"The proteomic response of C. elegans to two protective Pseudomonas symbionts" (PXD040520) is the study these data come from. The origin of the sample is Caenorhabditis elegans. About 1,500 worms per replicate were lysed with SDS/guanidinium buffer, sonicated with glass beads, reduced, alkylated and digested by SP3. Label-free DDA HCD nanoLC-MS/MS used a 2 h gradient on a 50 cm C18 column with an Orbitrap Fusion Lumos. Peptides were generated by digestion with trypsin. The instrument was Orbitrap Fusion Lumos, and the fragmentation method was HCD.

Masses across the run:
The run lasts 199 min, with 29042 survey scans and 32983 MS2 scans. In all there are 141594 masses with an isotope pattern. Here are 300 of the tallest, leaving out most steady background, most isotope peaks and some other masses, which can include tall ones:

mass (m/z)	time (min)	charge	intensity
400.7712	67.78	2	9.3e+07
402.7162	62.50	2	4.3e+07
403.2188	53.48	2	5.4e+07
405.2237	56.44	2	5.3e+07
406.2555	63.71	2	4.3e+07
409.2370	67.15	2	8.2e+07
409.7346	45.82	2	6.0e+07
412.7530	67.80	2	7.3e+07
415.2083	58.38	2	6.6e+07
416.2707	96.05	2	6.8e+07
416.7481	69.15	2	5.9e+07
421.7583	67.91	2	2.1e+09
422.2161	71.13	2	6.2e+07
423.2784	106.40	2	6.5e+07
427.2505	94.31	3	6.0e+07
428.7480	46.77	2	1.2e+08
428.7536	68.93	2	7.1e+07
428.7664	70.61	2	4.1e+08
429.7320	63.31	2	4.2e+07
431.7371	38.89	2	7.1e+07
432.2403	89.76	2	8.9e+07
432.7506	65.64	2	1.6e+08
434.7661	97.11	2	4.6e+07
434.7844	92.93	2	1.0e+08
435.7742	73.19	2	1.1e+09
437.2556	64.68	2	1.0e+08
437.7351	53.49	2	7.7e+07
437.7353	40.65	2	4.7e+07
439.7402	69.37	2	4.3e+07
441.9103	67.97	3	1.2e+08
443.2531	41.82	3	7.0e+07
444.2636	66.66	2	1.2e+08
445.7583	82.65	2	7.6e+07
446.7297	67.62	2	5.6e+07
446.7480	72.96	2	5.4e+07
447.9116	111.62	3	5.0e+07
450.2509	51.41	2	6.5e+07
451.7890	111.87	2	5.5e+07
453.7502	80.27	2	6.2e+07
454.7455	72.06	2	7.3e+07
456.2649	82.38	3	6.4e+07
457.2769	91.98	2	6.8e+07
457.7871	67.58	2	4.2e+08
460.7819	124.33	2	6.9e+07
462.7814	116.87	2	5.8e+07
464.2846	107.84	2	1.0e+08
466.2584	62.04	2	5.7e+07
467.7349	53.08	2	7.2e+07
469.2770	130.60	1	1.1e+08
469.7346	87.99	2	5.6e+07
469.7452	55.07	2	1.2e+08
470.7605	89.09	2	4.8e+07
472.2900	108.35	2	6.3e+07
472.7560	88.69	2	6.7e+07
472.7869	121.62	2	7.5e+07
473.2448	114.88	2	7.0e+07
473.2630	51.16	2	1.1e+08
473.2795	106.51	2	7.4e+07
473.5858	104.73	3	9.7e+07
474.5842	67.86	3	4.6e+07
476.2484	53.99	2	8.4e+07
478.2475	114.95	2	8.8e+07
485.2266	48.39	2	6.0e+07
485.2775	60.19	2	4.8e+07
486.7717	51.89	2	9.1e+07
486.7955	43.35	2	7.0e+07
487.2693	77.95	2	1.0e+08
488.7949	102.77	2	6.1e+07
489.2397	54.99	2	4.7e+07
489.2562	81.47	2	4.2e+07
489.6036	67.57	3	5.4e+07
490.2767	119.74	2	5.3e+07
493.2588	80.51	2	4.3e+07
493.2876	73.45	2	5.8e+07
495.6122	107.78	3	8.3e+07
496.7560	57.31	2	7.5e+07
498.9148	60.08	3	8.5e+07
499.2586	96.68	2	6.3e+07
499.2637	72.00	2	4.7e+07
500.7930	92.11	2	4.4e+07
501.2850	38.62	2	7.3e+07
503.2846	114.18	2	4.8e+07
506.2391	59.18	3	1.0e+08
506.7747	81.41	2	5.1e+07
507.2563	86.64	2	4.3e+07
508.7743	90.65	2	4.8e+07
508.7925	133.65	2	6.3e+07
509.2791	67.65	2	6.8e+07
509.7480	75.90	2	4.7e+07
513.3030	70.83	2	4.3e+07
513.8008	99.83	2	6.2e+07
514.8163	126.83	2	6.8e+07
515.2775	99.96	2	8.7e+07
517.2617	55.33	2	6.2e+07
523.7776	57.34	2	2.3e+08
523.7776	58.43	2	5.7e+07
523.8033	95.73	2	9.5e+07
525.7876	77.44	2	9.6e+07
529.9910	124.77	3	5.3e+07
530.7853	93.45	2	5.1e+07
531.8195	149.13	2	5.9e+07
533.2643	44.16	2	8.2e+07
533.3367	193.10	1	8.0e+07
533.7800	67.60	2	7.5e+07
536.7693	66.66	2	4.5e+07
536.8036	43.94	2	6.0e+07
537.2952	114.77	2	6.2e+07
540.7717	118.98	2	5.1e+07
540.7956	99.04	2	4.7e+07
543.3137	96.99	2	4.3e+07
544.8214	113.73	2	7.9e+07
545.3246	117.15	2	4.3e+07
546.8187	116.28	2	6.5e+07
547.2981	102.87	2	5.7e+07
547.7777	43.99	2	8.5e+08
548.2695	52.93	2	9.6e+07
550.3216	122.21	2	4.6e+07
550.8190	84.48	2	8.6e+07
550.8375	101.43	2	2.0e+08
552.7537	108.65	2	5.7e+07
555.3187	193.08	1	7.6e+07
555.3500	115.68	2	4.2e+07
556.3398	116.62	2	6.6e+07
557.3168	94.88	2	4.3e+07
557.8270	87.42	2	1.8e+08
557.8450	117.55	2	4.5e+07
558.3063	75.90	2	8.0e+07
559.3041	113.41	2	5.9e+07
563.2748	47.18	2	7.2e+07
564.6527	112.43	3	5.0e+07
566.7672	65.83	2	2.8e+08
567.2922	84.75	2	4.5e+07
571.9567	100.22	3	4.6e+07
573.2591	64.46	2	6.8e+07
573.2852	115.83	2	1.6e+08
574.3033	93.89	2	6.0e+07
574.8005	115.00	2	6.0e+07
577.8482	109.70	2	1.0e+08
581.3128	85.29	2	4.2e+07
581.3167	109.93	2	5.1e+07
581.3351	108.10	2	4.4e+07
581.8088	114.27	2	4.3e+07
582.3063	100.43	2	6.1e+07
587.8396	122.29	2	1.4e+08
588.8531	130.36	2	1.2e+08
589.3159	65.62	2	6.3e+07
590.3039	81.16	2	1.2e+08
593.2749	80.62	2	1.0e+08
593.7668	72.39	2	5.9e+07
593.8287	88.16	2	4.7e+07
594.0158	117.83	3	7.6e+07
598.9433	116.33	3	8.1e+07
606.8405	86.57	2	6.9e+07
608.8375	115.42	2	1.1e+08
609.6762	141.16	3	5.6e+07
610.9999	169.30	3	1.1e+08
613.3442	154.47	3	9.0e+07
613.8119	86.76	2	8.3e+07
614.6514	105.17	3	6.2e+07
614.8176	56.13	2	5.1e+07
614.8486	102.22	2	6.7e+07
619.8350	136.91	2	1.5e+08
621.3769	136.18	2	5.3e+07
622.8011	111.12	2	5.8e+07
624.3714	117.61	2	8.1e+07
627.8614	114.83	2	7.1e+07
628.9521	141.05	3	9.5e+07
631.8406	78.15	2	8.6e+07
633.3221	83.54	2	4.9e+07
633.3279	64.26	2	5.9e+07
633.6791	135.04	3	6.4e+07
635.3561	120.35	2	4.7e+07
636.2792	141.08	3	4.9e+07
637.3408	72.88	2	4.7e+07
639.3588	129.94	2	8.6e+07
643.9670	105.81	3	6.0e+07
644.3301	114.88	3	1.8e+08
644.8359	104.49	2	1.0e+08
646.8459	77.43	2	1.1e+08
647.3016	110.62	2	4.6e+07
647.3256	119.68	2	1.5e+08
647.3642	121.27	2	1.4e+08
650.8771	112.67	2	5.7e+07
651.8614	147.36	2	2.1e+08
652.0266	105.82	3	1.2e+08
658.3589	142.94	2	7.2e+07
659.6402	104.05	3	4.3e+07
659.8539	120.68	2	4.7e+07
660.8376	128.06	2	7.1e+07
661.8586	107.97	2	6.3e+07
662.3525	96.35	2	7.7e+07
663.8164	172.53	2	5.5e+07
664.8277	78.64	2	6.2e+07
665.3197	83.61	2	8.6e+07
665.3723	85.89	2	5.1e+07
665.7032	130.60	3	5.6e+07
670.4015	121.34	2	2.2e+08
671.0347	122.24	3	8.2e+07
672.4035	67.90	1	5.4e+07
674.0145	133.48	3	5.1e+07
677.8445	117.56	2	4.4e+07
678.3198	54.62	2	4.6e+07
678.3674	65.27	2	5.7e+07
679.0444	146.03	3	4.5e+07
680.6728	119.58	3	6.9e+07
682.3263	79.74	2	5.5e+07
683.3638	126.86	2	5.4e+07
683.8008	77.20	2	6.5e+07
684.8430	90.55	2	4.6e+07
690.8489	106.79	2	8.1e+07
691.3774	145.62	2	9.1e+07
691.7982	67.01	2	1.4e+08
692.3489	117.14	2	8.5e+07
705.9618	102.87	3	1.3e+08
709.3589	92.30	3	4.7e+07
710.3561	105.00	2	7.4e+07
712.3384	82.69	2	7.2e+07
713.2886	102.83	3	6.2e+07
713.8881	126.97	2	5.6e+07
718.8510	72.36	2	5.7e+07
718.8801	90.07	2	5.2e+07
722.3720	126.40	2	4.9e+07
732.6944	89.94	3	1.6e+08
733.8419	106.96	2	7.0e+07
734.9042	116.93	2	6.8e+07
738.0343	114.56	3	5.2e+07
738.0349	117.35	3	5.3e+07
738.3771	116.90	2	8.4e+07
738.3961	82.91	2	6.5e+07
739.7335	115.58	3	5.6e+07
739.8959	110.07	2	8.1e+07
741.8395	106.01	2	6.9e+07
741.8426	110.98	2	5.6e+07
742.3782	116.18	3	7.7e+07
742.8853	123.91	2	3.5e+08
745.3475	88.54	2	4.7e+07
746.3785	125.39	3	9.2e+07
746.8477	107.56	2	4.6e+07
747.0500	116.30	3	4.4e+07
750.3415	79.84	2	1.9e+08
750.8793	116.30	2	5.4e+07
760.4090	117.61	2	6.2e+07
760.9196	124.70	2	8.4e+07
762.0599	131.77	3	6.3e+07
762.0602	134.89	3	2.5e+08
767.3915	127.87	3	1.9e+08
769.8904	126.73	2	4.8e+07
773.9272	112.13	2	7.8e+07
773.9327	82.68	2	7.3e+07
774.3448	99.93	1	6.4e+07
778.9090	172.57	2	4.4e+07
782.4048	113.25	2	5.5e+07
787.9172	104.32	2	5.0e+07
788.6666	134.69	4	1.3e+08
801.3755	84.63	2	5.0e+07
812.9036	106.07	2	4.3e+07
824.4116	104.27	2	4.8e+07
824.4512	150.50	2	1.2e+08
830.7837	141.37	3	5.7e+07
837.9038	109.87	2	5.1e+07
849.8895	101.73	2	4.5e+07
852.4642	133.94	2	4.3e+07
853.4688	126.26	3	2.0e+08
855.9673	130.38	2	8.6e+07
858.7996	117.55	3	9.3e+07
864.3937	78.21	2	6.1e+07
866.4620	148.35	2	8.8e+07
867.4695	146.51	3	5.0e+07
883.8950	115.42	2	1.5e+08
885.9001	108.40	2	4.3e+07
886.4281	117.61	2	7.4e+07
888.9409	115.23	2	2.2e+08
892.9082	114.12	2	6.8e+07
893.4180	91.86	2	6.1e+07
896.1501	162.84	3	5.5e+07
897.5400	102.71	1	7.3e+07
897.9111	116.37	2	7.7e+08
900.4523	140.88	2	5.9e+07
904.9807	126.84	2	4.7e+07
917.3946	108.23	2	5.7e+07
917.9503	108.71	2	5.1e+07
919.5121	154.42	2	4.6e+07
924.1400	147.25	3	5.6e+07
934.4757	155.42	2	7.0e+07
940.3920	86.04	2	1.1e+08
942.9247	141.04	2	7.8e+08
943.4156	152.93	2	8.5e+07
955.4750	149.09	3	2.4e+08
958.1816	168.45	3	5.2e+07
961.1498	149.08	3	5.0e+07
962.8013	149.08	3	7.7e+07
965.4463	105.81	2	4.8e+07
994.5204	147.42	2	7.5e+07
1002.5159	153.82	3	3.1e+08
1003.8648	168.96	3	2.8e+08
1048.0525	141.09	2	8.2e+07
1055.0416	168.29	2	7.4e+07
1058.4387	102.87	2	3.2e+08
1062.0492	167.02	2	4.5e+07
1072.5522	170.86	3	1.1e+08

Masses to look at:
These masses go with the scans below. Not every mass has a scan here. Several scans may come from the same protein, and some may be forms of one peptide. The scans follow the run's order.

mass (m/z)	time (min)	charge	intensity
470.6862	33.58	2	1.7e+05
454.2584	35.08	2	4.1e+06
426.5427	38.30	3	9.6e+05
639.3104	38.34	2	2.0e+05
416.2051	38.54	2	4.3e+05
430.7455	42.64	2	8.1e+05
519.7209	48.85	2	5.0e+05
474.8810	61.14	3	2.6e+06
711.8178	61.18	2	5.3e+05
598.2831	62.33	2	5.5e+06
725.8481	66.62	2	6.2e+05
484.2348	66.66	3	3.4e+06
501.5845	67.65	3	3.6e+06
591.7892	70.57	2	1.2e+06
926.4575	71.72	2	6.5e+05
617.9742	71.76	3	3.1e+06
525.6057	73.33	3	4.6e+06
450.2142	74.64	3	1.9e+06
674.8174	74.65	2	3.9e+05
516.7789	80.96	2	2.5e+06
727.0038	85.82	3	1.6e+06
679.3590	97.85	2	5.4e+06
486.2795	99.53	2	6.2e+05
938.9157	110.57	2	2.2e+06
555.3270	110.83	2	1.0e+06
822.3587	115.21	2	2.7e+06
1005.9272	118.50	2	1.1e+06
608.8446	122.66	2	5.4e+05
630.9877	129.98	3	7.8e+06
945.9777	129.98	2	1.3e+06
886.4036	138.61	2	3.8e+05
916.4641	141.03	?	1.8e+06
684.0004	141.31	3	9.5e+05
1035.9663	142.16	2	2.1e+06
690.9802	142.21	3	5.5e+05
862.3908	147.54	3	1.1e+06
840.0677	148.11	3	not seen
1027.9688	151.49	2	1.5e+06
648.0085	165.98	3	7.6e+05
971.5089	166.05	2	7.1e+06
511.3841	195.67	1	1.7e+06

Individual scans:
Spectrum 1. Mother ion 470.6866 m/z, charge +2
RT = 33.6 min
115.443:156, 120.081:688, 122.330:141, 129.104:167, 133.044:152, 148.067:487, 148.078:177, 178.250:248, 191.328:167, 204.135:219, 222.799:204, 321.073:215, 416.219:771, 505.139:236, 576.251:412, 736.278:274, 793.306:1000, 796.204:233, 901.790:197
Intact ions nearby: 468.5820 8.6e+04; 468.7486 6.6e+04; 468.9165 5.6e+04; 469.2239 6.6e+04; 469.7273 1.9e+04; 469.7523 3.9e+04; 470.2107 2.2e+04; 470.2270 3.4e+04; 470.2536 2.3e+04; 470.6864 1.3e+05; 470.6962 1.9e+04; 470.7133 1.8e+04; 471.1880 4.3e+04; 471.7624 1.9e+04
Assignment: FGC[+57.0215]C[+57.0215]PDGK [0.99]
From: Papilin (mig-6, O76840)
Assigned peaks:
120.081 → F immonium
129.104 → y1-H2O+
133.044 → C(cam) immonium
204.135 → y2+
321.073 → internal-C[+57.0215]C[+57.0215]
416.219 → y4+
576.251 → y5+
736.278 → y6+
793.306 → y7+

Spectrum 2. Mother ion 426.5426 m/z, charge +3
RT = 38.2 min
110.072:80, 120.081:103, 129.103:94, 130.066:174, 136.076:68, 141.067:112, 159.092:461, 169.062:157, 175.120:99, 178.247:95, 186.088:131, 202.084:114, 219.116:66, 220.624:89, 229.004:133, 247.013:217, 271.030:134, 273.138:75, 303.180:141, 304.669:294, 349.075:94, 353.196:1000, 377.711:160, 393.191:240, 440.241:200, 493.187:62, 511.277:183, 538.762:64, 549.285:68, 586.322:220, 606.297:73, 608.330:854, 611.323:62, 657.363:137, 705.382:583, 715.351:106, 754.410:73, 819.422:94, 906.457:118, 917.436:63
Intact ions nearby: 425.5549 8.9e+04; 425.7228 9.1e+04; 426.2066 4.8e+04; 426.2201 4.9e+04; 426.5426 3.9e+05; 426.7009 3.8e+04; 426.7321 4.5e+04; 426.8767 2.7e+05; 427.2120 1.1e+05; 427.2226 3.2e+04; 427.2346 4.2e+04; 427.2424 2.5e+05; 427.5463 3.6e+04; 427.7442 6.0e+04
Assignment: ANWSNPPAHGAR [0.99]
From: Aspartate aminotransferase, cytoplasmic (got-1.2, Q22067)
Assigned peaks:
110.072 → H immonium
159.092 → W immonium
169.062 → b2-NH3+
175.120 → y1+
186.088 → b2+
202.084 → internal-SN
220.624 → y4++
303.180 → y3+
304.669 → y6++
353.196 → y7++
440.241 → y4+
511.277 → y5+
608.330 → y6+
705.382 → y7+
819.422 → y8+
906.457 → y9+

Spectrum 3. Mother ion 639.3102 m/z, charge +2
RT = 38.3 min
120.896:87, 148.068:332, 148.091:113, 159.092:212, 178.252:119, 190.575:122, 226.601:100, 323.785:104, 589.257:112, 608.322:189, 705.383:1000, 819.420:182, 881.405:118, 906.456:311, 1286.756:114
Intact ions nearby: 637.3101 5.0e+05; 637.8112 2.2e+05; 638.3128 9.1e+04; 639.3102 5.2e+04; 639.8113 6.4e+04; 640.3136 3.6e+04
Same neutral mass as scan 2, in a different charge state and at about the same time. The peaks in common include scan 2's y6+, y7+, y8+ and y9+.
Assignment: ANWSNPPAHGAR [0.90]
From: Aspartate aminotransferase, cytoplasmic (got-1.2, Q22067)
Assigned peaks:
159.092 → W immonium
608.322 → y6+
705.383 → y7+
819.420 → y8+
906.456 → y9+

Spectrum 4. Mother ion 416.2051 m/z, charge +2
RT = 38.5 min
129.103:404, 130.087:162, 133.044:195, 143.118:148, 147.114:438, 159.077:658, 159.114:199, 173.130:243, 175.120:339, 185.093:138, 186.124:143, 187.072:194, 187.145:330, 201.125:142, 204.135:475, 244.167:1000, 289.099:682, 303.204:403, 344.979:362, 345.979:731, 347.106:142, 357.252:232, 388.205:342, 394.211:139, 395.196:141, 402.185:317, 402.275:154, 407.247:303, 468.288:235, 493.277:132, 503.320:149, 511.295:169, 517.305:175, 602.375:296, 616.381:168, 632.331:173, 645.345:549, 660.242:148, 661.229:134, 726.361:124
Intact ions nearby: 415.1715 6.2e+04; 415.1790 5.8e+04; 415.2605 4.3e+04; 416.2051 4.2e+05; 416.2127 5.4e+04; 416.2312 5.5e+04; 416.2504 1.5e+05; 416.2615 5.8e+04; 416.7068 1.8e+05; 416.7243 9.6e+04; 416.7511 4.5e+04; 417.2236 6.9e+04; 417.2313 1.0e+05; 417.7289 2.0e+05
Assignment: DAC[+57.0215]QLPK [0.99]
From: Papilin (mig-6, O76840)
Assigned peaks:
129.103 → y1-H2O+
130.087 → y1-NH3+
133.044 → C(cam) immonium
147.114 → y1+
159.077 → a2+
187.072 → b2+
244.167 → y2+
347.106 → b3+
357.252 → y3+
402.185 → internal-C[+57.0215]QL
468.288 → y4-NH3+
645.345 → y5+

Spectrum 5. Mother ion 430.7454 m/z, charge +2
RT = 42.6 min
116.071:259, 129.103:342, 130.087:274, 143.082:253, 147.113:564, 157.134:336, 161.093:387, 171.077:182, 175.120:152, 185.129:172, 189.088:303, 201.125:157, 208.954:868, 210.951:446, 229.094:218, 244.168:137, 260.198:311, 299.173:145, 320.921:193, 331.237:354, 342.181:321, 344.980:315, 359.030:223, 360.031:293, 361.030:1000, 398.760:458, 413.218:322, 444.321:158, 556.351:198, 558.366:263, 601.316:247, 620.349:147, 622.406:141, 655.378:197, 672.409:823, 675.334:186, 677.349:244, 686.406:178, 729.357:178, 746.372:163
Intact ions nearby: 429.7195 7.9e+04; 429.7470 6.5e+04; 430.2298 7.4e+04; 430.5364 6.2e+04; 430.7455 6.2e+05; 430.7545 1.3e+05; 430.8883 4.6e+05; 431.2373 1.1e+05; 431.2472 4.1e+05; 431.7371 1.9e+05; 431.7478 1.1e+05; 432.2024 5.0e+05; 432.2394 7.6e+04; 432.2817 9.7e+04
Assignment: STNNLALK [0.99]
From: Papilin (mig-6, O76840)
Assigned peaks:
129.103 → y1-H2O+
130.087 → y1-NH3+
147.113 → y1+
161.093 → a2+
171.077 → b2-H2O+
189.088 → b2+
260.198 → y2+
299.173 → internal-NLA
331.237 → y3+
342.181 → internal-NNL
413.218 → internal-NNLA
444.321 → y4+
558.366 → y5+
655.378 → y6-NH3+
672.409 → y6+

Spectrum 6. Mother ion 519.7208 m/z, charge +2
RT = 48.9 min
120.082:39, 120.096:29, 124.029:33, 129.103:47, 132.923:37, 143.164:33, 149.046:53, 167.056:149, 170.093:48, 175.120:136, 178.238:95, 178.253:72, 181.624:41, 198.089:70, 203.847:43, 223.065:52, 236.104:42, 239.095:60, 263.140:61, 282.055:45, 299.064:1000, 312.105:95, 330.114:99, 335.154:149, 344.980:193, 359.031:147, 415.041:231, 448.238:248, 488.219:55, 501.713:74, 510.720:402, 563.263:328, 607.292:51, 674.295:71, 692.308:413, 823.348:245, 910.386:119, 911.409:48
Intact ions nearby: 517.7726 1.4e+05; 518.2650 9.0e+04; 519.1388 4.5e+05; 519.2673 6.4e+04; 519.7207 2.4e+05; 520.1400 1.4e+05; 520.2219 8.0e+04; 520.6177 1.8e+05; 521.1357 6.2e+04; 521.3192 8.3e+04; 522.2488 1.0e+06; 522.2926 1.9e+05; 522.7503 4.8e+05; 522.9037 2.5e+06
Assignment: QSMEDIC[+57.0215]R [0.99]
From: Papilin (mig-6, O76840)
Assigned peaks:
175.120 → y1+
198.089 → b2-H2O+
330.114 → b3-NH3+
335.154 → y2+
448.238 → y3+
510.720 → p-H2O++
563.263 → y4+
674.295 → y5-H2O+
692.308 → y5+
823.348 → y6+
910.386 → y7+

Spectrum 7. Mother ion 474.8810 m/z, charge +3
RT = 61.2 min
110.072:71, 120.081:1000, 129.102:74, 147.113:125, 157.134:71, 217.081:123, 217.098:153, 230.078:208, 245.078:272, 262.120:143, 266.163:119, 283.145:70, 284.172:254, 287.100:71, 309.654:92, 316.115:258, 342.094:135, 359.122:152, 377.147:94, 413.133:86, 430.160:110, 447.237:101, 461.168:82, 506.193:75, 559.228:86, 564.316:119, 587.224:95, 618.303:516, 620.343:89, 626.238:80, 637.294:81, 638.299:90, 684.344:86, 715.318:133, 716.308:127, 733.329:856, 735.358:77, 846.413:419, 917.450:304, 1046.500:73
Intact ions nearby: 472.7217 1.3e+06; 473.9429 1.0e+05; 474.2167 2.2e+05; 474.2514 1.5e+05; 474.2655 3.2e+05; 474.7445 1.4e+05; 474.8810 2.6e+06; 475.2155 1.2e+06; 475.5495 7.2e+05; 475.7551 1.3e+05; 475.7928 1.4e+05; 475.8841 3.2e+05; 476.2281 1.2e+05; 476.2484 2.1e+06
Assignment: FNDEALDGNYHK [0.99]
From: Papilin (mig-6, O76840)
Assigned peaks:
110.072 → H immonium
120.081 → F immonium
129.102 → y1-H2O+
147.113 → y1+
217.081 → internal-DE-CO
230.078 → internal-ND
245.078 → internal-DE
262.120 → b2+
266.163 → y2-H2O+
284.172 → y2+
287.100 → internal-DGN
309.654 → y5++
316.115 → internal-DEA
359.122 → internal-NDE
377.147 → b3+
430.160 → internal-NDEA
447.237 → y3+
506.193 → b4+
618.303 → y5+
715.318 → y6-H2O+
716.308 → y6-NH3+
733.329 → y6+
846.413 → y7+
917.450 → y8+
1046.500 → y9+

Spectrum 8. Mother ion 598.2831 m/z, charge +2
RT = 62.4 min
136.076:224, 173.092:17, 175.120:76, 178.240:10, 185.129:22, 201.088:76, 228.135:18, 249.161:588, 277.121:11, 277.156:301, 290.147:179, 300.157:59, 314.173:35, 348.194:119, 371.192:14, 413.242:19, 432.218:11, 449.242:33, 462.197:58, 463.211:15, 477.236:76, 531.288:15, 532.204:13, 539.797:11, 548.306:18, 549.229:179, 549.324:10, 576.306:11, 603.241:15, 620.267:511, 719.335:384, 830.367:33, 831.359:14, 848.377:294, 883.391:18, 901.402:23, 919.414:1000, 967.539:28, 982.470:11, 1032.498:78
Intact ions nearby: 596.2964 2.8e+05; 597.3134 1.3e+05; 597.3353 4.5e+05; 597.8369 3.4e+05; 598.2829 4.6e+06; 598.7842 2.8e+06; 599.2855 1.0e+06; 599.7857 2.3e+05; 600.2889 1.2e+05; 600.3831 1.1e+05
Assignment: YLAEVASGDDR [0.99]
From: 14-3-3-like protein 2 (ftt-2, Q20655)
Assigned peaks:
136.076 → Y immonium
173.092 → internal-AE-CO
175.120 → y1+
185.129 → internal-LA
201.088 → internal-AE
249.161 → a2+
277.156 → b2+
290.147 → y2+
300.157 → internal-AEV
314.173 → internal-LAE
348.194 → b3+
371.192 → internal-AEVA
413.242 → internal-LAEV
449.242 → a4+
462.197 → y4+
477.236 → b4+
532.204 → y5-NH3+
549.229 → y5+
576.306 → b5+
603.241 → y6-NH3+
620.267 → y6+
719.335 → y7+
830.367 → y8-H2O+
831.359 → y8-NH3+
848.377 → y8+
901.402 → y9-H2O+
919.414 → y9+
1032.498 → y10+

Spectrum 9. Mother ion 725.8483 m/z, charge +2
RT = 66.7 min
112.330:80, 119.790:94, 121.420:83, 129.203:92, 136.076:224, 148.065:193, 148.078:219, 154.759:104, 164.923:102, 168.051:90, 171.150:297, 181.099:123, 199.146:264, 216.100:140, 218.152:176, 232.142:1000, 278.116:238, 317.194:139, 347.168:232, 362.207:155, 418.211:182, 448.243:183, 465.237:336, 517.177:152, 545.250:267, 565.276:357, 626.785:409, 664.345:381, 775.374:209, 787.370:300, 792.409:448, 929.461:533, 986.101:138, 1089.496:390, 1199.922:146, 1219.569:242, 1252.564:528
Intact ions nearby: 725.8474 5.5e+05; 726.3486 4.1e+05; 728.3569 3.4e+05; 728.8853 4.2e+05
Assignment: VVYC[+57.0215]HQVFAN[+0.9840]GR [0.99]
From: Papilin (mig-6, O76840)
Assigned peaks:
136.076 → Y immonium
171.150 → a2+
199.146 → b2+
232.142 → y2+
347.168 → y3+
362.207 → b3+
418.211 → y4+
465.237 → y8++
545.250 → y9++
565.276 → y5+
626.785 → y10++
664.345 → y6+
775.374 → y7-NH3+
787.370 → b6+
792.409 → y7+
929.461 → y8+
1089.496 → y9+
1219.569 → b10+
1252.564 → y10+

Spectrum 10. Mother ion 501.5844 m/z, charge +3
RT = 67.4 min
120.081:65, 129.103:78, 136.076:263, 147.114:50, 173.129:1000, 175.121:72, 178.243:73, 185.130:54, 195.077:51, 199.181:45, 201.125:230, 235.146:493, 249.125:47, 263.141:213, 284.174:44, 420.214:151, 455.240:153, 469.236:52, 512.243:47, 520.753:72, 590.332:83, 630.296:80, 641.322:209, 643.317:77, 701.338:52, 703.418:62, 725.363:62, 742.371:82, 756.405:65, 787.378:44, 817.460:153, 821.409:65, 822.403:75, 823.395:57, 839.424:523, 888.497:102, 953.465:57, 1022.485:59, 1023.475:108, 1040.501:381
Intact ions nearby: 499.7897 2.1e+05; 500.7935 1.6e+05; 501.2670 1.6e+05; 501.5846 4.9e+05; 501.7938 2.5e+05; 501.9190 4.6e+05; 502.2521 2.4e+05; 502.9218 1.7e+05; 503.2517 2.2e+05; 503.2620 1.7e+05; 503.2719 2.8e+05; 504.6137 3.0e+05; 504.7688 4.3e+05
Assignment: TVYVSNPTWGNHK [0.99]
From: Aspartate aminotransferase, cytoplasmic (got-1.2, Q22067)
Assigned peaks:
129.103 → y1-H2O+
136.076 → Y immonium
147.114 → y1+
173.129 → a2+
201.125 → b2+
235.146 → internal-VY-CO
263.141 → internal-VY
284.174 → y2+
420.214 → y7++
455.240 → y4+
512.243 → y9-NH3++
520.753 → y9++
641.322 → y5+
742.371 → y6+
821.409 → y7-H2O+
822.403 → y7-NH3+
839.424 → y7+
953.465 → y8+
1022.485 → y9-H2O+
1023.475 → y9-NH3+
1040.501 → y9+

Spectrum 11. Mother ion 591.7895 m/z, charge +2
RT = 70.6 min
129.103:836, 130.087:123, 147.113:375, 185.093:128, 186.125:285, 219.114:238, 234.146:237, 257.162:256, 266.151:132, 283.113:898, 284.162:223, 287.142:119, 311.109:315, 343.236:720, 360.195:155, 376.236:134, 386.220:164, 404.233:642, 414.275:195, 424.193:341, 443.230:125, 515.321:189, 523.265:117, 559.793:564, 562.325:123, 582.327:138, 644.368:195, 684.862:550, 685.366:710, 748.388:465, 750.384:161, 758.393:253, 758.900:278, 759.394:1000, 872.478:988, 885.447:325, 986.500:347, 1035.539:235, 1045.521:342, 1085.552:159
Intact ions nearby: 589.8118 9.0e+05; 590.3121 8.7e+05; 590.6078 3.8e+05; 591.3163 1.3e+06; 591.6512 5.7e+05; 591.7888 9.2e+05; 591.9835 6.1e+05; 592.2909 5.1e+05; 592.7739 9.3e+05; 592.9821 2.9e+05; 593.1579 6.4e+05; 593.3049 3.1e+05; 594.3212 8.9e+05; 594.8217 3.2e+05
Assignment: M[+15.9949]YLDETAPVK [0.99]
From: Aspartate aminotransferase, cytoplasmic (got-1.2, Q22067)
Assigned peaks:
129.103 → y1-H2O+
130.087 → y1-NH3+
147.113 → y1+
283.113 → a2+
311.109 → b2+
343.236 → y3+
360.195 → b3-CH4SO+
414.275 → y4+
424.193 → b3+
515.321 → y5+
559.793 → p-CH4SO++
644.368 → y6+
759.394 → y7+
872.478 → y8+
1035.539 → y9+

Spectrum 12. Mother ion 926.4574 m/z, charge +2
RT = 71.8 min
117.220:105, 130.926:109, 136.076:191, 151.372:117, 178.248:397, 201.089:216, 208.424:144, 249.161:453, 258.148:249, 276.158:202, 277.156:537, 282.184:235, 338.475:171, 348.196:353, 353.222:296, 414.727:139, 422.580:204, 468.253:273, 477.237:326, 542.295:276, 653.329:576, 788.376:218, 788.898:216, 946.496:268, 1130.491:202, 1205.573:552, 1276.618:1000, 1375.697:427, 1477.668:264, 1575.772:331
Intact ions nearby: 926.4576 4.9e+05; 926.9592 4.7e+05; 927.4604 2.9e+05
Compared with scan 8, the neutral mass is about 656.35 Da heavier. Recurring here: that scan's b2+, b3+ and b4+. Shifted by that mass: scan 8's y2+ to 946.496 (y8+ here), y5+ to 1205.573 (y11+ here), y6+ to 1276.618 (y12+ here), y7+ to 1375.697 (y13+ here), y9+ to 1575.772 (y15+ here).
Assignment: YLAEVASGDDRNSVVEK [0.99]
From: 14-3-3-like protein 2 (ftt-2, Q20655)
Assigned peaks:
136.076 → Y immonium
201.089 → internal-AE
249.161 → a2+
258.148 → y2-H2O+
276.158 → y2+
277.156 → b2+
348.196 → b3+
477.237 → b4+
788.376 → y15++
788.898 → b15++
946.496 → y8+
1205.573 → y11+
1276.618 → y12+
1375.697 → y13+
1477.668 → b14+
1575.772 → y15+

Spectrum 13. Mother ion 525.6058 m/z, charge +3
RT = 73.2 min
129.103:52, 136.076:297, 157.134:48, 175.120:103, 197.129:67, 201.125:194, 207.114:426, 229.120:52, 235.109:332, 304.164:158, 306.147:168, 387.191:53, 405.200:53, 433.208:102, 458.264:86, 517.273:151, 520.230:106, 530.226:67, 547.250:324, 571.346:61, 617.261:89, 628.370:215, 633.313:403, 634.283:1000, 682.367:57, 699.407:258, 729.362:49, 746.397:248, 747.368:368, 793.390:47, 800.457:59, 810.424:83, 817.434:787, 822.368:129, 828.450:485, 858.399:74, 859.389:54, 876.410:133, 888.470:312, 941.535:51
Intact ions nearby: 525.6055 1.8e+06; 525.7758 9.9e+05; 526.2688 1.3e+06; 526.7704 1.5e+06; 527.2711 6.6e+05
Assignment: KVTELGAELSNEER [0.99]
From: 14-3-3-like protein 2 (ftt-2, Q20655)
Assigned peaks:
175.120 → y1+
201.125 → internal-VT
304.164 → y2+
433.208 → y3+
458.264 → b4+
530.226 → y4-NH3+
547.250 → y4+
571.346 → b5+
617.261 → y5-NH3+
628.370 → b6+
634.283 → y5+
699.407 → b7+
729.362 → y6-H2O+
747.368 → y6+
800.457 → a8+
828.450 → b8+
858.399 → y7-H2O+
859.389 → y7-NH3+
876.410 → y7+
941.535 → b9+

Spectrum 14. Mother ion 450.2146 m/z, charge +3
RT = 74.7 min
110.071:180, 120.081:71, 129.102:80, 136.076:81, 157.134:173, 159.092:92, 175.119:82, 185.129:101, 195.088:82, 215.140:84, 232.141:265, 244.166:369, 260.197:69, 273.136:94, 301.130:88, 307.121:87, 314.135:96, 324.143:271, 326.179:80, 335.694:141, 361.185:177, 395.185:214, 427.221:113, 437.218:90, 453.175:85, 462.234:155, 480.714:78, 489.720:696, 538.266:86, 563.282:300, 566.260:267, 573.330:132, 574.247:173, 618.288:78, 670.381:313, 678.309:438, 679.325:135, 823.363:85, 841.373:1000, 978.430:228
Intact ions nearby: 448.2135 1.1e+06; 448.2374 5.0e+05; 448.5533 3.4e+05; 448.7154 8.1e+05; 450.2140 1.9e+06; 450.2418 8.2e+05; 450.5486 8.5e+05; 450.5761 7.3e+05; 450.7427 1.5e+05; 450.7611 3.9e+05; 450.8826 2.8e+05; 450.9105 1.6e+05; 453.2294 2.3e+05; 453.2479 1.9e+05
Assignment: LAWHYDTTEGR [0.99]
From: Papilin (mig-6, O76840)
Assigned peaks:
110.071 → H immonium
136.076 → Y immonium
157.134 → a2+
159.092 → W immonium
175.119 → y1+
185.129 → b2+
232.141 → y2+
273.136 → y5-H2O++
301.130 → internal-HY
361.185 → y3+
395.185 → internal-AWH
462.234 → y4+
480.714 → y8-H2O++
489.720 → y8++
563.282 → y5+
574.247 → y9-NH3++
678.309 → y6+
823.363 → y7-H2O+
841.373 → y7+
978.430 → y8+
Another precursor seems to contribute: LEGHEIPSELPK, charge 3, m/z 450.24; its peaks: y2+ 244.166, b4+ 437.218, b5+ 566.260, y5+ 573.330, y6+ 670.381

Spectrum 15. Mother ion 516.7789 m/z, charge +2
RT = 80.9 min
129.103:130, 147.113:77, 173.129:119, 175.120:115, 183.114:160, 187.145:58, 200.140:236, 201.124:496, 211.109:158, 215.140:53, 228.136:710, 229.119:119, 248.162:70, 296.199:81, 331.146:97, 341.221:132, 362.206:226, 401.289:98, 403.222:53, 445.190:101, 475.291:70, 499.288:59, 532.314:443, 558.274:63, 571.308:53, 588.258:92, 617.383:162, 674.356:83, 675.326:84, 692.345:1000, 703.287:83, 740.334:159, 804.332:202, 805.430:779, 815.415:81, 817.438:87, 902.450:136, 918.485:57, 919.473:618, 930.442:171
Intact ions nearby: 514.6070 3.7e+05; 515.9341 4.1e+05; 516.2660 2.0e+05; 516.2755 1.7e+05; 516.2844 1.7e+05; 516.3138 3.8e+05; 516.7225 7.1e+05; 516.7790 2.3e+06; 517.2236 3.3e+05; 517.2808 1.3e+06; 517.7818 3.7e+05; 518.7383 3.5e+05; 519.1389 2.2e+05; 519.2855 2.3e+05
Assignment: INIC[+57.0215]GLNTK [0.99]
From: Aspartate aminotransferase, cytoplasmic (got-1.2, Q22067)
Assigned peaks:
129.103 → y1-H2O+
147.113 → y1+
200.140 → a2+
211.109 → b2-NH3+
228.136 → b2+
248.162 → y2+
331.146 → internal-IC[+57.0215]G
341.221 → b3+
362.206 → y3+
403.222 → y7++
445.190 → internal-NIC[+57.0215]G
475.291 → y4+
532.314 → y5+
558.274 → b5+
692.345 → y6+
805.430 → y7+
902.450 → y8-NH3+
919.473 → y8+

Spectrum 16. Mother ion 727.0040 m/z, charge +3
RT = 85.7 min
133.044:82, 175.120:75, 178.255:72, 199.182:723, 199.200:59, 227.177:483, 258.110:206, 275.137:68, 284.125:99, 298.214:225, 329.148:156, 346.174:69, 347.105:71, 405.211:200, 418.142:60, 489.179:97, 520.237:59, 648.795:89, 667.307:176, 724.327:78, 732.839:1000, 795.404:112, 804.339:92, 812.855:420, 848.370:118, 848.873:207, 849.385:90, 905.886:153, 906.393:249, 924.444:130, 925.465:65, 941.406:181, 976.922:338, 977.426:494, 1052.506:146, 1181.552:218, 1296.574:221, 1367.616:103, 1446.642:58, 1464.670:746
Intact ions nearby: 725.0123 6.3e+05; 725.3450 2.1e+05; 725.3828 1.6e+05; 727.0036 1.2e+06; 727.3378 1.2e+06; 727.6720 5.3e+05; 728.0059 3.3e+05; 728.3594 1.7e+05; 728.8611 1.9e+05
Assignment: LLAADAC[+57.0215]PADEQEKFDTER [0.99]
From: Papilin (mig-6, O76840)
Assigned peaks:
133.044 → C(cam) immonium
175.120 → y1+
199.182 → a2+
227.177 → b2+
258.110 → internal-EQ
284.125 → internal-PAD
298.214 → b3+
329.148 → internal-AADA
347.105 → internal-DAC[+57.0215]
405.211 → y3+
418.142 → internal-ADAC[+57.0215]
520.237 → y4+
648.795 → y10++
667.307 → y5+
724.327 → y12-NH3++
732.839 → y12++
795.404 → y6+
804.339 → y13-NH3++
812.855 → y13++
848.370 → y14++
848.873 → y14++ isotope
905.886 → y15++
906.393 → y15++ isotope
924.444 → y7+
941.406 → y16++
976.922 → y17++
977.426 → y17++ isotope
1052.506 → y8+
1181.552 → y9+
1296.574 → y10+
1367.616 → y11+
1464.670 → y12+

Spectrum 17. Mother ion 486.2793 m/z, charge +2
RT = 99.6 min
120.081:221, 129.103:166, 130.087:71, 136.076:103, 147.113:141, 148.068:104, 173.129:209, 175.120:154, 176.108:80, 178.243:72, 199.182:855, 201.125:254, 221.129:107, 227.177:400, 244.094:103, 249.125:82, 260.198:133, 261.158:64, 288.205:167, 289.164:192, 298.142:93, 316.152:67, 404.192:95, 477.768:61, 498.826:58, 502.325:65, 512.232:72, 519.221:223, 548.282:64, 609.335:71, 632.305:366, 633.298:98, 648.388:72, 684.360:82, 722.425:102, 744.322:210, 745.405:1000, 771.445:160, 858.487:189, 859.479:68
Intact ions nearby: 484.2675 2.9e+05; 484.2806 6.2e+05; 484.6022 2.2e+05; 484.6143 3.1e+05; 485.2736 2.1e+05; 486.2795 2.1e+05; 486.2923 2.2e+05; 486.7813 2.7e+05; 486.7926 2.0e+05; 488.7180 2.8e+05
Assignment: LLILDDNR [0.50]; alternatively ILILDDNR [0.50]
These differ only by I and L, which have the same mass.
From: Putative glucosylceramidase 1 (gba-1, O16580) (or a close relative)
Assigned peaks for the leading candidate:
175.120 → y1+
199.182 → a2+
227.177 → b2+
289.164 → y2+
404.192 → y3+
477.768 → p-NH3++
519.221 → y4+
632.305 → y5+

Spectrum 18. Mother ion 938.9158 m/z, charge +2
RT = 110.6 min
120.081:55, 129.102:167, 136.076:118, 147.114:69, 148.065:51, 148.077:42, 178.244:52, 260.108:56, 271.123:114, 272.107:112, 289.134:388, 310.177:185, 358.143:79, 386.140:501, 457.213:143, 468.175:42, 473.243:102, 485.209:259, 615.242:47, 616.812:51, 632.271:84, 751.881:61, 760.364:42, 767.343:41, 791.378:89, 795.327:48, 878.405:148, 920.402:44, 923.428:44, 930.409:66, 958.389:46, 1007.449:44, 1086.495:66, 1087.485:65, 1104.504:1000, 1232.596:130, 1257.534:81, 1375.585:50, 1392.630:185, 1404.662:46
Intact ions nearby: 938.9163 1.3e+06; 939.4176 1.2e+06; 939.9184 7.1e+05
Assignment: C[+39.9949]ELVC[+57.0215]KPESGNFYYK [0.70]
From: Papilin (mig-6, O76840), if the peptide is right
Assigned peaks:
120.081 → F immonium
129.102 → y1-H2O+
136.076 → Y immonium
147.114 → y1+
260.108 → internal-VC[+57.0215]
289.134 → internal-C[+57.0215]K
310.177 → y2+
358.143 → a3+
386.140 → b3+
457.213 → a4+
473.243 → y3+
485.209 → b4+
616.812 → y10++
632.271 → internal-PESGNF
791.378 → y6+
878.405 → y7+
930.409 → p-NH3++
1007.449 → y8+
1086.495 → y9-H2O+
1087.485 → y9-NH3+
1104.504 → y9+
1232.596 → y10+
1257.534 → b11+
1392.630 → y11+

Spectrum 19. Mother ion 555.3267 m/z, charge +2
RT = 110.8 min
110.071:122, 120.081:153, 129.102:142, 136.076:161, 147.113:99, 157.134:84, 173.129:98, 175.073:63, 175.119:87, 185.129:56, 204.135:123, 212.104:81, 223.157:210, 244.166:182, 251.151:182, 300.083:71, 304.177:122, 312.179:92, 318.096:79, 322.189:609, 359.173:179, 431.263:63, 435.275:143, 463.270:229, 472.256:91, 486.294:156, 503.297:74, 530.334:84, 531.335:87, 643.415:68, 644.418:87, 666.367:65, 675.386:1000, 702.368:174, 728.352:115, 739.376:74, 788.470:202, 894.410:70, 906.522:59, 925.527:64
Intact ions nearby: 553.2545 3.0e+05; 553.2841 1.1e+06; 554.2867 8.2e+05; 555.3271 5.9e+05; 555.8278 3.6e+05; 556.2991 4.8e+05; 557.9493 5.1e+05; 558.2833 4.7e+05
Assignment: AIHIPFNLGK [0.99]
From: Serine carboxypeptidase ctsa-1.1 (ctsa-1.1, P52717)
Assigned peaks:
110.071 → H immonium
120.081 → F immonium
129.102 → y1-H2O+
147.113 → y1+
157.134 → a2+
185.129 → b2+
204.135 → y2+
223.157 → internal-IH-CO
251.151 → internal-IH
304.177 → b3-H2O+
322.189 → b3+
359.173 → internal-PFN
431.263 → y4+
435.275 → b4+
463.270 → y8++
472.256 → internal-IPFN
675.386 → y6+
788.470 → y7+
906.522 → b8+
925.527 → y8+

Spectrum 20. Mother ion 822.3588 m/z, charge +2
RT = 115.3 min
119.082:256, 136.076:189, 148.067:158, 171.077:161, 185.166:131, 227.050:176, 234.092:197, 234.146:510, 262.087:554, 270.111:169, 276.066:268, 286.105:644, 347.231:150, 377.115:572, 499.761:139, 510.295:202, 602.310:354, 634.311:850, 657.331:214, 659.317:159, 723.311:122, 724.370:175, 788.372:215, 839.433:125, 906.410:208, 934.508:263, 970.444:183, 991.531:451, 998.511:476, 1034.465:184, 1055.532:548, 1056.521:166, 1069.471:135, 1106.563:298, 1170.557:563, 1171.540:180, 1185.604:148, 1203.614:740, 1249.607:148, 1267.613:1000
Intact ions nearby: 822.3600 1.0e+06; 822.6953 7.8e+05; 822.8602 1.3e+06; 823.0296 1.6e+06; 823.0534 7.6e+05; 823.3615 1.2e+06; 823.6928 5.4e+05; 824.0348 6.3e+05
Assignment: no peptide assigned

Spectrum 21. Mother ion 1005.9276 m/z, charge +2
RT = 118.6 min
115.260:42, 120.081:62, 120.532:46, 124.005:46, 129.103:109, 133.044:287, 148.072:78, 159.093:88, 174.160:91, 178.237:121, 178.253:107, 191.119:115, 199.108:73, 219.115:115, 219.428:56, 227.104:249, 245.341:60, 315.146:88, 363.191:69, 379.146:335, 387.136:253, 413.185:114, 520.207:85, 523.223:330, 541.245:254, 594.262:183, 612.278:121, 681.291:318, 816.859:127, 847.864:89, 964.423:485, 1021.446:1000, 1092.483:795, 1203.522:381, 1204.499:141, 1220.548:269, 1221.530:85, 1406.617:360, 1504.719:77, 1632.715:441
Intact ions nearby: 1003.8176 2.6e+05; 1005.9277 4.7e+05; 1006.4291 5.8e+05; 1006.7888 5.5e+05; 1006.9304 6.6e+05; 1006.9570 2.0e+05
Assignment: FAC[+57.0215]PEWQAGPWSAC[+57.0215]SEK [0.99]
From: Papilin (mig-6, O76840)
Assigned peaks:
120.081 → F immonium
129.103 → y1-H2O+
133.044 → C(cam) immonium
159.093 → W immonium
191.119 → a2+
199.108 → internal-PE-CO
219.115 → b2+
227.104 → internal-PE
315.146 → internal-WQ
363.191 → y3+
379.146 → b3+
387.136 → internal-C[+57.0215]PE
413.185 → internal-PEW
523.223 → y4+
541.245 → internal-PEWQ
594.262 → y5+
612.278 → internal-PEWQA
681.291 → y6+
816.859 → y14++
964.423 → y8+
1021.446 → y9+
1092.483 → y10+
1203.522 → y11-NH3+
1220.548 → y11+
1406.617 → y12+
1632.715 → y14+

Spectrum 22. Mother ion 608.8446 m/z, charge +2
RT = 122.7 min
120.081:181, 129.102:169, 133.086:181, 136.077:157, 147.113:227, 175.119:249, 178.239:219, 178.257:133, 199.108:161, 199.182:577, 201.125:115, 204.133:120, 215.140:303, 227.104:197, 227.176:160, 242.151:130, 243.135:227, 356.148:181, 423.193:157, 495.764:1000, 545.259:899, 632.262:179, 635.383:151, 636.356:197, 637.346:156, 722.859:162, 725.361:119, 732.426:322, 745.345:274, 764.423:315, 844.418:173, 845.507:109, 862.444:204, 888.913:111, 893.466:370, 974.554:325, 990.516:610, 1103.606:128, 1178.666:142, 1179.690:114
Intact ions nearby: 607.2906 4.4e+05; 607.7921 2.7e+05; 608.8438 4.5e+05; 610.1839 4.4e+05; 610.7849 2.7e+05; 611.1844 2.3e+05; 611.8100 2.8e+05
Assignment: LLPEEFEIVK [0.99]
From: Aspartate dehydrogenase domain-containing protein (CELE_F17C8.9, C0P278)
Assigned peaks:
120.081 → F immonium
129.102 → y1-H2O+
147.113 → y1+
199.182 → a2+
227.176 → b2+
356.148 → internal-PEE
495.764 → y8++
632.262 → internal-PEEFE
635.383 → y5+
745.345 → internal-PEEFEI
764.423 → y6+
893.466 → y7+
990.516 → y8+
1103.606 → y9+

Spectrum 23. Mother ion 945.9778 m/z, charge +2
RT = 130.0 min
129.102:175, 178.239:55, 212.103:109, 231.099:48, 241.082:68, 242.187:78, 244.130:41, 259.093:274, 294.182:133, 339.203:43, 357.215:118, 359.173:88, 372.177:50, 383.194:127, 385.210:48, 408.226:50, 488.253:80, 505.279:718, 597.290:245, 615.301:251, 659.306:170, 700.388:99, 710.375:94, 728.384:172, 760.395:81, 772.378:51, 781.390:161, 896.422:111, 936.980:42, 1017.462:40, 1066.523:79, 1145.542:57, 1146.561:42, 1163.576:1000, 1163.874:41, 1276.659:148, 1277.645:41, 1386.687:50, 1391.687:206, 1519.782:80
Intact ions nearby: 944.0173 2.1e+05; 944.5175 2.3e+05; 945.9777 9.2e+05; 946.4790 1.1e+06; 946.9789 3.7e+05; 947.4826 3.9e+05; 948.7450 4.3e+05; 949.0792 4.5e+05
Assignment: EEIKDLPGLDFEPNFK [0.99]
From: Serine carboxypeptidase ctsa-1.1 (ctsa-1.1, P52717)
Assigned peaks:
129.102 → y1-H2O+
212.103 → internal-PN
231.099 → a2+
241.082 → b2-H2O+
242.187 → internal-IK
244.130 → internal-KD
259.093 → b2+
294.182 → y2+
357.215 → internal-IKD
359.173 → internal-PNF
372.177 → b3+
383.194 → internal-DLPG
408.226 → y3+
488.253 → y4-NH3+
505.279 → y4+
597.290 → b5-H2O+
615.301 → b5+
659.306 → internal-PGLDFE
700.388 → a6+
710.375 → b6-H2O+
728.384 → b6+
760.395 → y13++
781.390 → y6+
896.422 → y7+
936.980 → p-H2O++
1066.523 → y9+
1163.576 → y10+
1276.659 → y11+
1386.687 → b12+
1391.687 → y12+
1519.782 → y13+

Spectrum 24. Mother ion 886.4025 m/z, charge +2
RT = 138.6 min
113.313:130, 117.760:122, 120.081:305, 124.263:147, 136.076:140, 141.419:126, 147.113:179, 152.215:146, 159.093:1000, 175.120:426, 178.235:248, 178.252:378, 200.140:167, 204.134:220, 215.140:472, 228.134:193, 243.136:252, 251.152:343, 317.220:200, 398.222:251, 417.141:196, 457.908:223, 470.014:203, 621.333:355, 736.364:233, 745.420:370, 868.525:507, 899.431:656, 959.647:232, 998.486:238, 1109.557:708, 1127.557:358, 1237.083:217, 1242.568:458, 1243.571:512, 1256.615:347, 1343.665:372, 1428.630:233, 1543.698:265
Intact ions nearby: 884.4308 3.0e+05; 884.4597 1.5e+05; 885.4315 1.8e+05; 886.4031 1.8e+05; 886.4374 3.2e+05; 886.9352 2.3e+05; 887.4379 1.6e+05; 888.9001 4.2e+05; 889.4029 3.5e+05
Assignment: none found

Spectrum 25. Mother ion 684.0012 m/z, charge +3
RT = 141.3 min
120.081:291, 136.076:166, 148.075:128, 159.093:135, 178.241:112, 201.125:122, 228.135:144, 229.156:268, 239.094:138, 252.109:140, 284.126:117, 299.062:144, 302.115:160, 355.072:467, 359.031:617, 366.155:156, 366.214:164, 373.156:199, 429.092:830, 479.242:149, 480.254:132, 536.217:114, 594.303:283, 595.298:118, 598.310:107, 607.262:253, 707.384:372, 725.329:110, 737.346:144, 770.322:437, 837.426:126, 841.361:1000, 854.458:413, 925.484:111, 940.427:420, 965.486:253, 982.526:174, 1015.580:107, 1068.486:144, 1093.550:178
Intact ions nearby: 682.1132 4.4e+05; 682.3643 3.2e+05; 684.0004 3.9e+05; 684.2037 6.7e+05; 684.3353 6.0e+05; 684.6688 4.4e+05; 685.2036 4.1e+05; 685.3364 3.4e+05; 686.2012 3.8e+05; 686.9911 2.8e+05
Assignment: APQM[+15.9949]YYAVQQFLNNHPL [0.99]
From: Serine carboxypeptidase ctsa-1.1 (ctsa-1.1, P52717)
Assigned peaks:
120.081 → F immonium
136.076 → Y immonium
228.135 → internal-VQ
229.156 → y2+
252.109 → internal-NH
366.155 → internal-NNH
366.214 → y3+
373.156 → internal-PQM[+15.9949]
479.242 → internal-LNNH
480.254 → y4+
536.217 → internal-PQM[+15.9949]Y
594.303 → y5+
607.262 → b5+
707.384 → y6+
770.322 → b6+
837.426 → y7-NH3+
841.361 → b7+
854.458 → y7+
940.427 → b8+
965.486 → y8-NH3+
982.526 → y8+
1068.486 → b9+
1093.550 → y9-NH3+

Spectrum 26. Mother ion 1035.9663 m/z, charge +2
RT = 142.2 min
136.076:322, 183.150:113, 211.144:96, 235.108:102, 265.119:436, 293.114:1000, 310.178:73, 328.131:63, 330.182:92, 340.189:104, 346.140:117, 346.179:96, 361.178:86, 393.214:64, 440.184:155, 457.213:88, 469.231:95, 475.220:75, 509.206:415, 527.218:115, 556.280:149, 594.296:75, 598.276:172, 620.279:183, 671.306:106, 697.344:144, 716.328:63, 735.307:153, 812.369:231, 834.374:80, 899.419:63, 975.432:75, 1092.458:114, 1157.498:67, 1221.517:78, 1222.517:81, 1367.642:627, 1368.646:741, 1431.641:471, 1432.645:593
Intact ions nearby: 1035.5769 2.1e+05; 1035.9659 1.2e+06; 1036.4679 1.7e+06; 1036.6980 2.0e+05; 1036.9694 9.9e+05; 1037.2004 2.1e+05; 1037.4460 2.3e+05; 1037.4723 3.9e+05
Assignment: YEFSIPLEEEVDYM[+15.9949]YK [0.99]
From: Papilin (mig-6, O76840)
Assigned peaks:
136.076 → Y immonium
183.150 → internal-IP-CO
211.144 → internal-IP
235.108 → internal-FS
265.119 → a2+
293.114 → b2+
310.178 → y2+
340.189 → internal-PLE
393.214 → y3-CH4SO+
440.184 → b3+
457.213 → y3+
469.231 → internal-PLEE
509.206 → b4-H2O+
527.218 → b4+
556.280 → y4-CH4SO+
598.276 → internal-PLEEE
620.279 → y4+
671.306 → y5-CH4SO+
697.344 → internal-PLEEEV
716.328 → y11++
735.307 → y5+
834.374 → y6+
899.419 → y7-CH4SO+
1092.458 → y8+
1221.517 → y9+
1222.517 → y9+ isotope
1367.642 → y11-CH4SO+
1368.646 → y11-CH4SO+ isotope
1431.641 → y11+
1432.645 → y11+ isotope

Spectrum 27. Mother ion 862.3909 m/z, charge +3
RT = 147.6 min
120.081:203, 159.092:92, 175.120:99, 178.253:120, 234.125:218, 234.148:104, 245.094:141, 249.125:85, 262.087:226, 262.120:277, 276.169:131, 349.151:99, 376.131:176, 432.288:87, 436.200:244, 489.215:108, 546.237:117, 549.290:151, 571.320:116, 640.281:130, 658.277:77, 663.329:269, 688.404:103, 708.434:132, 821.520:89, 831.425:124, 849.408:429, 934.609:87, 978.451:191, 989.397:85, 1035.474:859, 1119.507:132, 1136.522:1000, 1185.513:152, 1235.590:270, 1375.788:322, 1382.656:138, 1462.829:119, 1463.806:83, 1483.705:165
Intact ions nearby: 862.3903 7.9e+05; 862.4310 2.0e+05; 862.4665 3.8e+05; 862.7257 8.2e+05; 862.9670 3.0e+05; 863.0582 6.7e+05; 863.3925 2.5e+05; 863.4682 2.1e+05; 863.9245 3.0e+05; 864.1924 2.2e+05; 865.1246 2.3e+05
Assignment: TC[+57.0215]NLGPC[+57.0215]EGLTFVTGEWNLC[+57.0215]TR [0.99]
From: Papilin (mig-6, O76840)
Assigned peaks:
120.081 → F immonium
159.092 → W immonium
175.120 → y1+
249.125 → internal-TF
262.087 → b2+
276.169 → y2+
376.131 → b3+
436.200 → y3+
489.215 → b4+
546.237 → b5+
549.290 → y4+
663.329 → y5+
849.408 → y6+
978.451 → y7+
989.397 → b9+
1035.474 → y8+
1136.522 → y9+
1185.513 → b11-H2O+
1235.590 → y10+
1382.656 → y11+
1483.705 → y12+

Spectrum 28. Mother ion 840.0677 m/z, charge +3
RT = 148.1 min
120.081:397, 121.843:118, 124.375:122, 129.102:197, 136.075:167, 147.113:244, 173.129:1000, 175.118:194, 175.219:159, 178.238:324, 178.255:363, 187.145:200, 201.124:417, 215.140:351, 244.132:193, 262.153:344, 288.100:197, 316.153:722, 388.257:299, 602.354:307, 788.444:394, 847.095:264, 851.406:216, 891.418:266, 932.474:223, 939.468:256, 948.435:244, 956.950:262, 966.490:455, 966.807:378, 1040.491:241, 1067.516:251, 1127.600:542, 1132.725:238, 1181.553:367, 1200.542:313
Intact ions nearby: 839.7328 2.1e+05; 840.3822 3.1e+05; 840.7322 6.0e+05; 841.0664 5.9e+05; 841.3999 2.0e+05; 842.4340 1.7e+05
Assignment: no peptide assigned

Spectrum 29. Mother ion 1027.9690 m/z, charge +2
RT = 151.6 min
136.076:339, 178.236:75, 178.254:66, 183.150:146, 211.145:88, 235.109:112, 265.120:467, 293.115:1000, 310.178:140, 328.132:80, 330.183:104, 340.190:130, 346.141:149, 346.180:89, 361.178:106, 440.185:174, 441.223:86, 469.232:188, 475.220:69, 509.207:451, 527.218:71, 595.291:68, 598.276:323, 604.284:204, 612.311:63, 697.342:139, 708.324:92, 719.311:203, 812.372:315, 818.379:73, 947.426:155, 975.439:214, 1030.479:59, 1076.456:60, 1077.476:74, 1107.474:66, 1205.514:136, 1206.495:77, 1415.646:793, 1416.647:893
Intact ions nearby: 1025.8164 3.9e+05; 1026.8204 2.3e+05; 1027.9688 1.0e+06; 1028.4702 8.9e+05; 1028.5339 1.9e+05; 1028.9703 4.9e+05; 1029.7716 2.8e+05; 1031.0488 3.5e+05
Against scan 26, this peptide measures about 15.99 Da lighter. Shared peaks include that scan's b2+, b3+, b4+ and y2+. Shifted by that mass: scan 26's y3+ to 441.223, y4+ to 604.284, y5+ to 719.311, y6+ to 818.379, y8+ to 1076.456.
Assignment: YEFSIPLEEEVDYMYK [0.99]
From: Papilin (mig-6, O76840)
Assigned peaks:
136.076 → Y immonium
183.150 → internal-IP-CO
211.145 → internal-IP
235.109 → internal-FS
265.120 → a2+
293.115 → b2+
310.178 → y2+
340.190 → internal-PLE
440.185 → b3+
441.223 → y3+
469.232 → internal-PLEE
509.207 → b4-H2O+
527.218 → b4+
598.276 → internal-PLEEE
604.284 → y4+
697.342 → internal-PLEEEV
708.324 → y11++
719.311 → y5+
818.379 → y6+
947.426 → y7+
1076.456 → y8+
1205.514 → y9+
1415.646 → y11+
1416.647 → y11+ isotope

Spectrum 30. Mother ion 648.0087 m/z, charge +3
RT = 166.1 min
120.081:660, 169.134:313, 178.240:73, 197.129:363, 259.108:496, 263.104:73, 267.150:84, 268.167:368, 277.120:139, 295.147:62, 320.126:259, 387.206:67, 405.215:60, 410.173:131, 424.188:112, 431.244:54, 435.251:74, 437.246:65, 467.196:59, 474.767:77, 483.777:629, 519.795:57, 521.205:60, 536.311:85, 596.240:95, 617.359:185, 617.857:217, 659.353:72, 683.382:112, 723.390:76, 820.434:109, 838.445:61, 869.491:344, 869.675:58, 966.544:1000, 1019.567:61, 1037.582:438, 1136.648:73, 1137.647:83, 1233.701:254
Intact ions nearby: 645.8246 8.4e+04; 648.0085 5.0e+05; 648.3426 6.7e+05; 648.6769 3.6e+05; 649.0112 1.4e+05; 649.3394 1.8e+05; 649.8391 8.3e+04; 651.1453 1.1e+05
Assignment: [+42.0106]-SFFDGIPVAPPIEVFHK [0.99]
From: Aspartate aminotransferase, cytoplasmic (got-1.2, Q22067)
Assigned peaks:
120.081 → F immonium
169.134 → internal-PV-CO
197.129 → internal-PV
259.108 → b2-H2O+
263.104 → internal-FD
267.150 → y2-NH3+
268.167 → internal-GIP
277.120 → b2+
295.147 → internal-FF
320.126 → internal-FDG
410.173 → internal-FFD
424.188 → b3+
431.244 → y3+
435.251 → y7++
467.196 → internal-FFDG
474.767 → y8-H2O++
483.777 → y8++
521.205 → b4-H2O+
536.311 → internal-PPIEV
596.240 → b5+
617.359 → y11++
617.857 → y11++ isotope
659.353 → y5+
683.382 → internal-PPIEVF
723.390 → internal-PIEVFH
869.491 → y7+
966.544 → y8+
1019.567 → y9-H2O+
1037.582 → y9+
1136.648 → y10+
1137.647 → y10+ isotope
1233.701 → y11+

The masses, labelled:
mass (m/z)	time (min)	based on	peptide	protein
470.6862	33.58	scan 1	FGC[+57.0215]C[+57.0215]PDGK	mig-6
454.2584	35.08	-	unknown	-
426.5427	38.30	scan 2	ANWSNPPAHGAR	got-1.2
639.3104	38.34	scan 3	ANWSNPPAHGAR	got-1.2
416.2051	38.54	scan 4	DAC[+57.0215]QLPK	mig-6
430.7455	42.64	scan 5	STNNLALK	mig-6
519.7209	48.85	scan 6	QSMEDIC[+57.0215]R	mig-6
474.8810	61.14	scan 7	FNDEALDGNYHK	mig-6
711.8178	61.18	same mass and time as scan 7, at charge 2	FNDEALDGNYHK	mig-6
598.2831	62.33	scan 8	YLAEVASGDDR	ftt-2
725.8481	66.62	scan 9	VVYC[+57.0215]HQVFAN[+0.9840]GR	mig-6
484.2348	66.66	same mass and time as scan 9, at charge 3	VVYC[+57.0215]HQVFAN[+0.9840]GR	mig-6
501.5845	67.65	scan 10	TVYVSNPTWGNHK	got-1.2
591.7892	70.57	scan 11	M[+15.9949]YLDETAPVK	got-1.2
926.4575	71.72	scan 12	YLAEVASGDDRNSVVEK	ftt-2
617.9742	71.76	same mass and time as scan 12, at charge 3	YLAEVASGDDRNSVVEK	ftt-2
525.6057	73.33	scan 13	KVTELGAELSNEER	ftt-2
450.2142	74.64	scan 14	LAWHYDTTEGR	mig-6
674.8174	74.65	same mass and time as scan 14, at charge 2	LAWHYDTTEGR	mig-6
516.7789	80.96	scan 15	INIC[+57.0215]GLNTK	got-1.2
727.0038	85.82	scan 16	LLAADAC[+57.0215]PADEQEKFDTER	mig-6
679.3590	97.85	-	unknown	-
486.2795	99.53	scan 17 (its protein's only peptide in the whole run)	LLILDDNR (I or L uncertain)	gba-1 (or a close relative) (rests on one peptide)
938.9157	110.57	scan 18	C[+39.9949]ELVC[+57.0215]KPESGNFYYK (uncertain)	mig-6, if the peptide is right
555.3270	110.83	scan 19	AIHIPFNLGK	ctsa-1.1
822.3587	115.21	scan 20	unknown	-
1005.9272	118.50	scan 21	FAC[+57.0215]PEWQAGPWSAC[+57.0215]SEK	mig-6
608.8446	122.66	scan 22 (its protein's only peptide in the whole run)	LLPEEFEIVK	Aspartate dehydrogenase domain-containing protein (C0P278) (rests on one peptide)
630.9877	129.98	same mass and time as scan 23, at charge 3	EEIKDLPGLDFEPNFK	ctsa-1.1
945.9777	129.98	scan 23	EEIKDLPGLDFEPNFK	ctsa-1.1
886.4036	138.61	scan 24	unknown	-
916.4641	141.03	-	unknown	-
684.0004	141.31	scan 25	APQM[+15.9949]YYAVQQFLNNHPL	ctsa-1.1
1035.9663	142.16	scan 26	YEFSIPLEEEVDYM[+15.9949]YK	mig-6
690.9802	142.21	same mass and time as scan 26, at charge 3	YEFSIPLEEEVDYM[+15.9949]YK	mig-6
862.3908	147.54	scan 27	TC[+57.0215]NLGPC[+57.0215]EGLTFVTGEWNLC[+57.0215]TR	mig-6
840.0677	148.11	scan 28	unknown	-
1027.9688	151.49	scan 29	YEFSIPLEEEVDYMYK	mig-6
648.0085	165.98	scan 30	[+42.0106]-SFFDGIPVAPPIEVFHK	got-1.2
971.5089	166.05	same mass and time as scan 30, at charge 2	[+42.0106]-SFFDGIPVAPPIEVFHK	got-1.2
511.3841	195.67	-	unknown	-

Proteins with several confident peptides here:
- Scans 1, 4, 5, 6, 7, 9, 14, 16, 21, 26, 27 and 29: 11 peptides of Papilin (mig-6, O76840). These scans cover residues 136-147, 260-267, 331-346, 426-437, 460-476, 499-539, 946-953, 1105-1115, 1265-1272 and 1502-1508 of its 2167 residues. Scan 18 may belong here too.
- Scans 2, 3, 10, 11, 15 and 30: 5 peptides of Aspartate aminotransferase, cytoplasmic (got-1.2, Q22067). These scans cover residues 2-18, 21-30, 125-137, 286-297 and 380-388 of its 408 residues.
- Scans 8, 12 and 13: 3 peptides of 14-3-3-like protein 2 (ftt-2, Q20655). These scans cover residues 30-43 and 130-146 of its 248 residues.
- Scans 19, 23 and 25: 3 peptides of Serine carboxypeptidase ctsa-1.1 (ctsa-1.1, P52717). These scans cover residues 17-32, 344-353 and 453-469 of its 469 residues.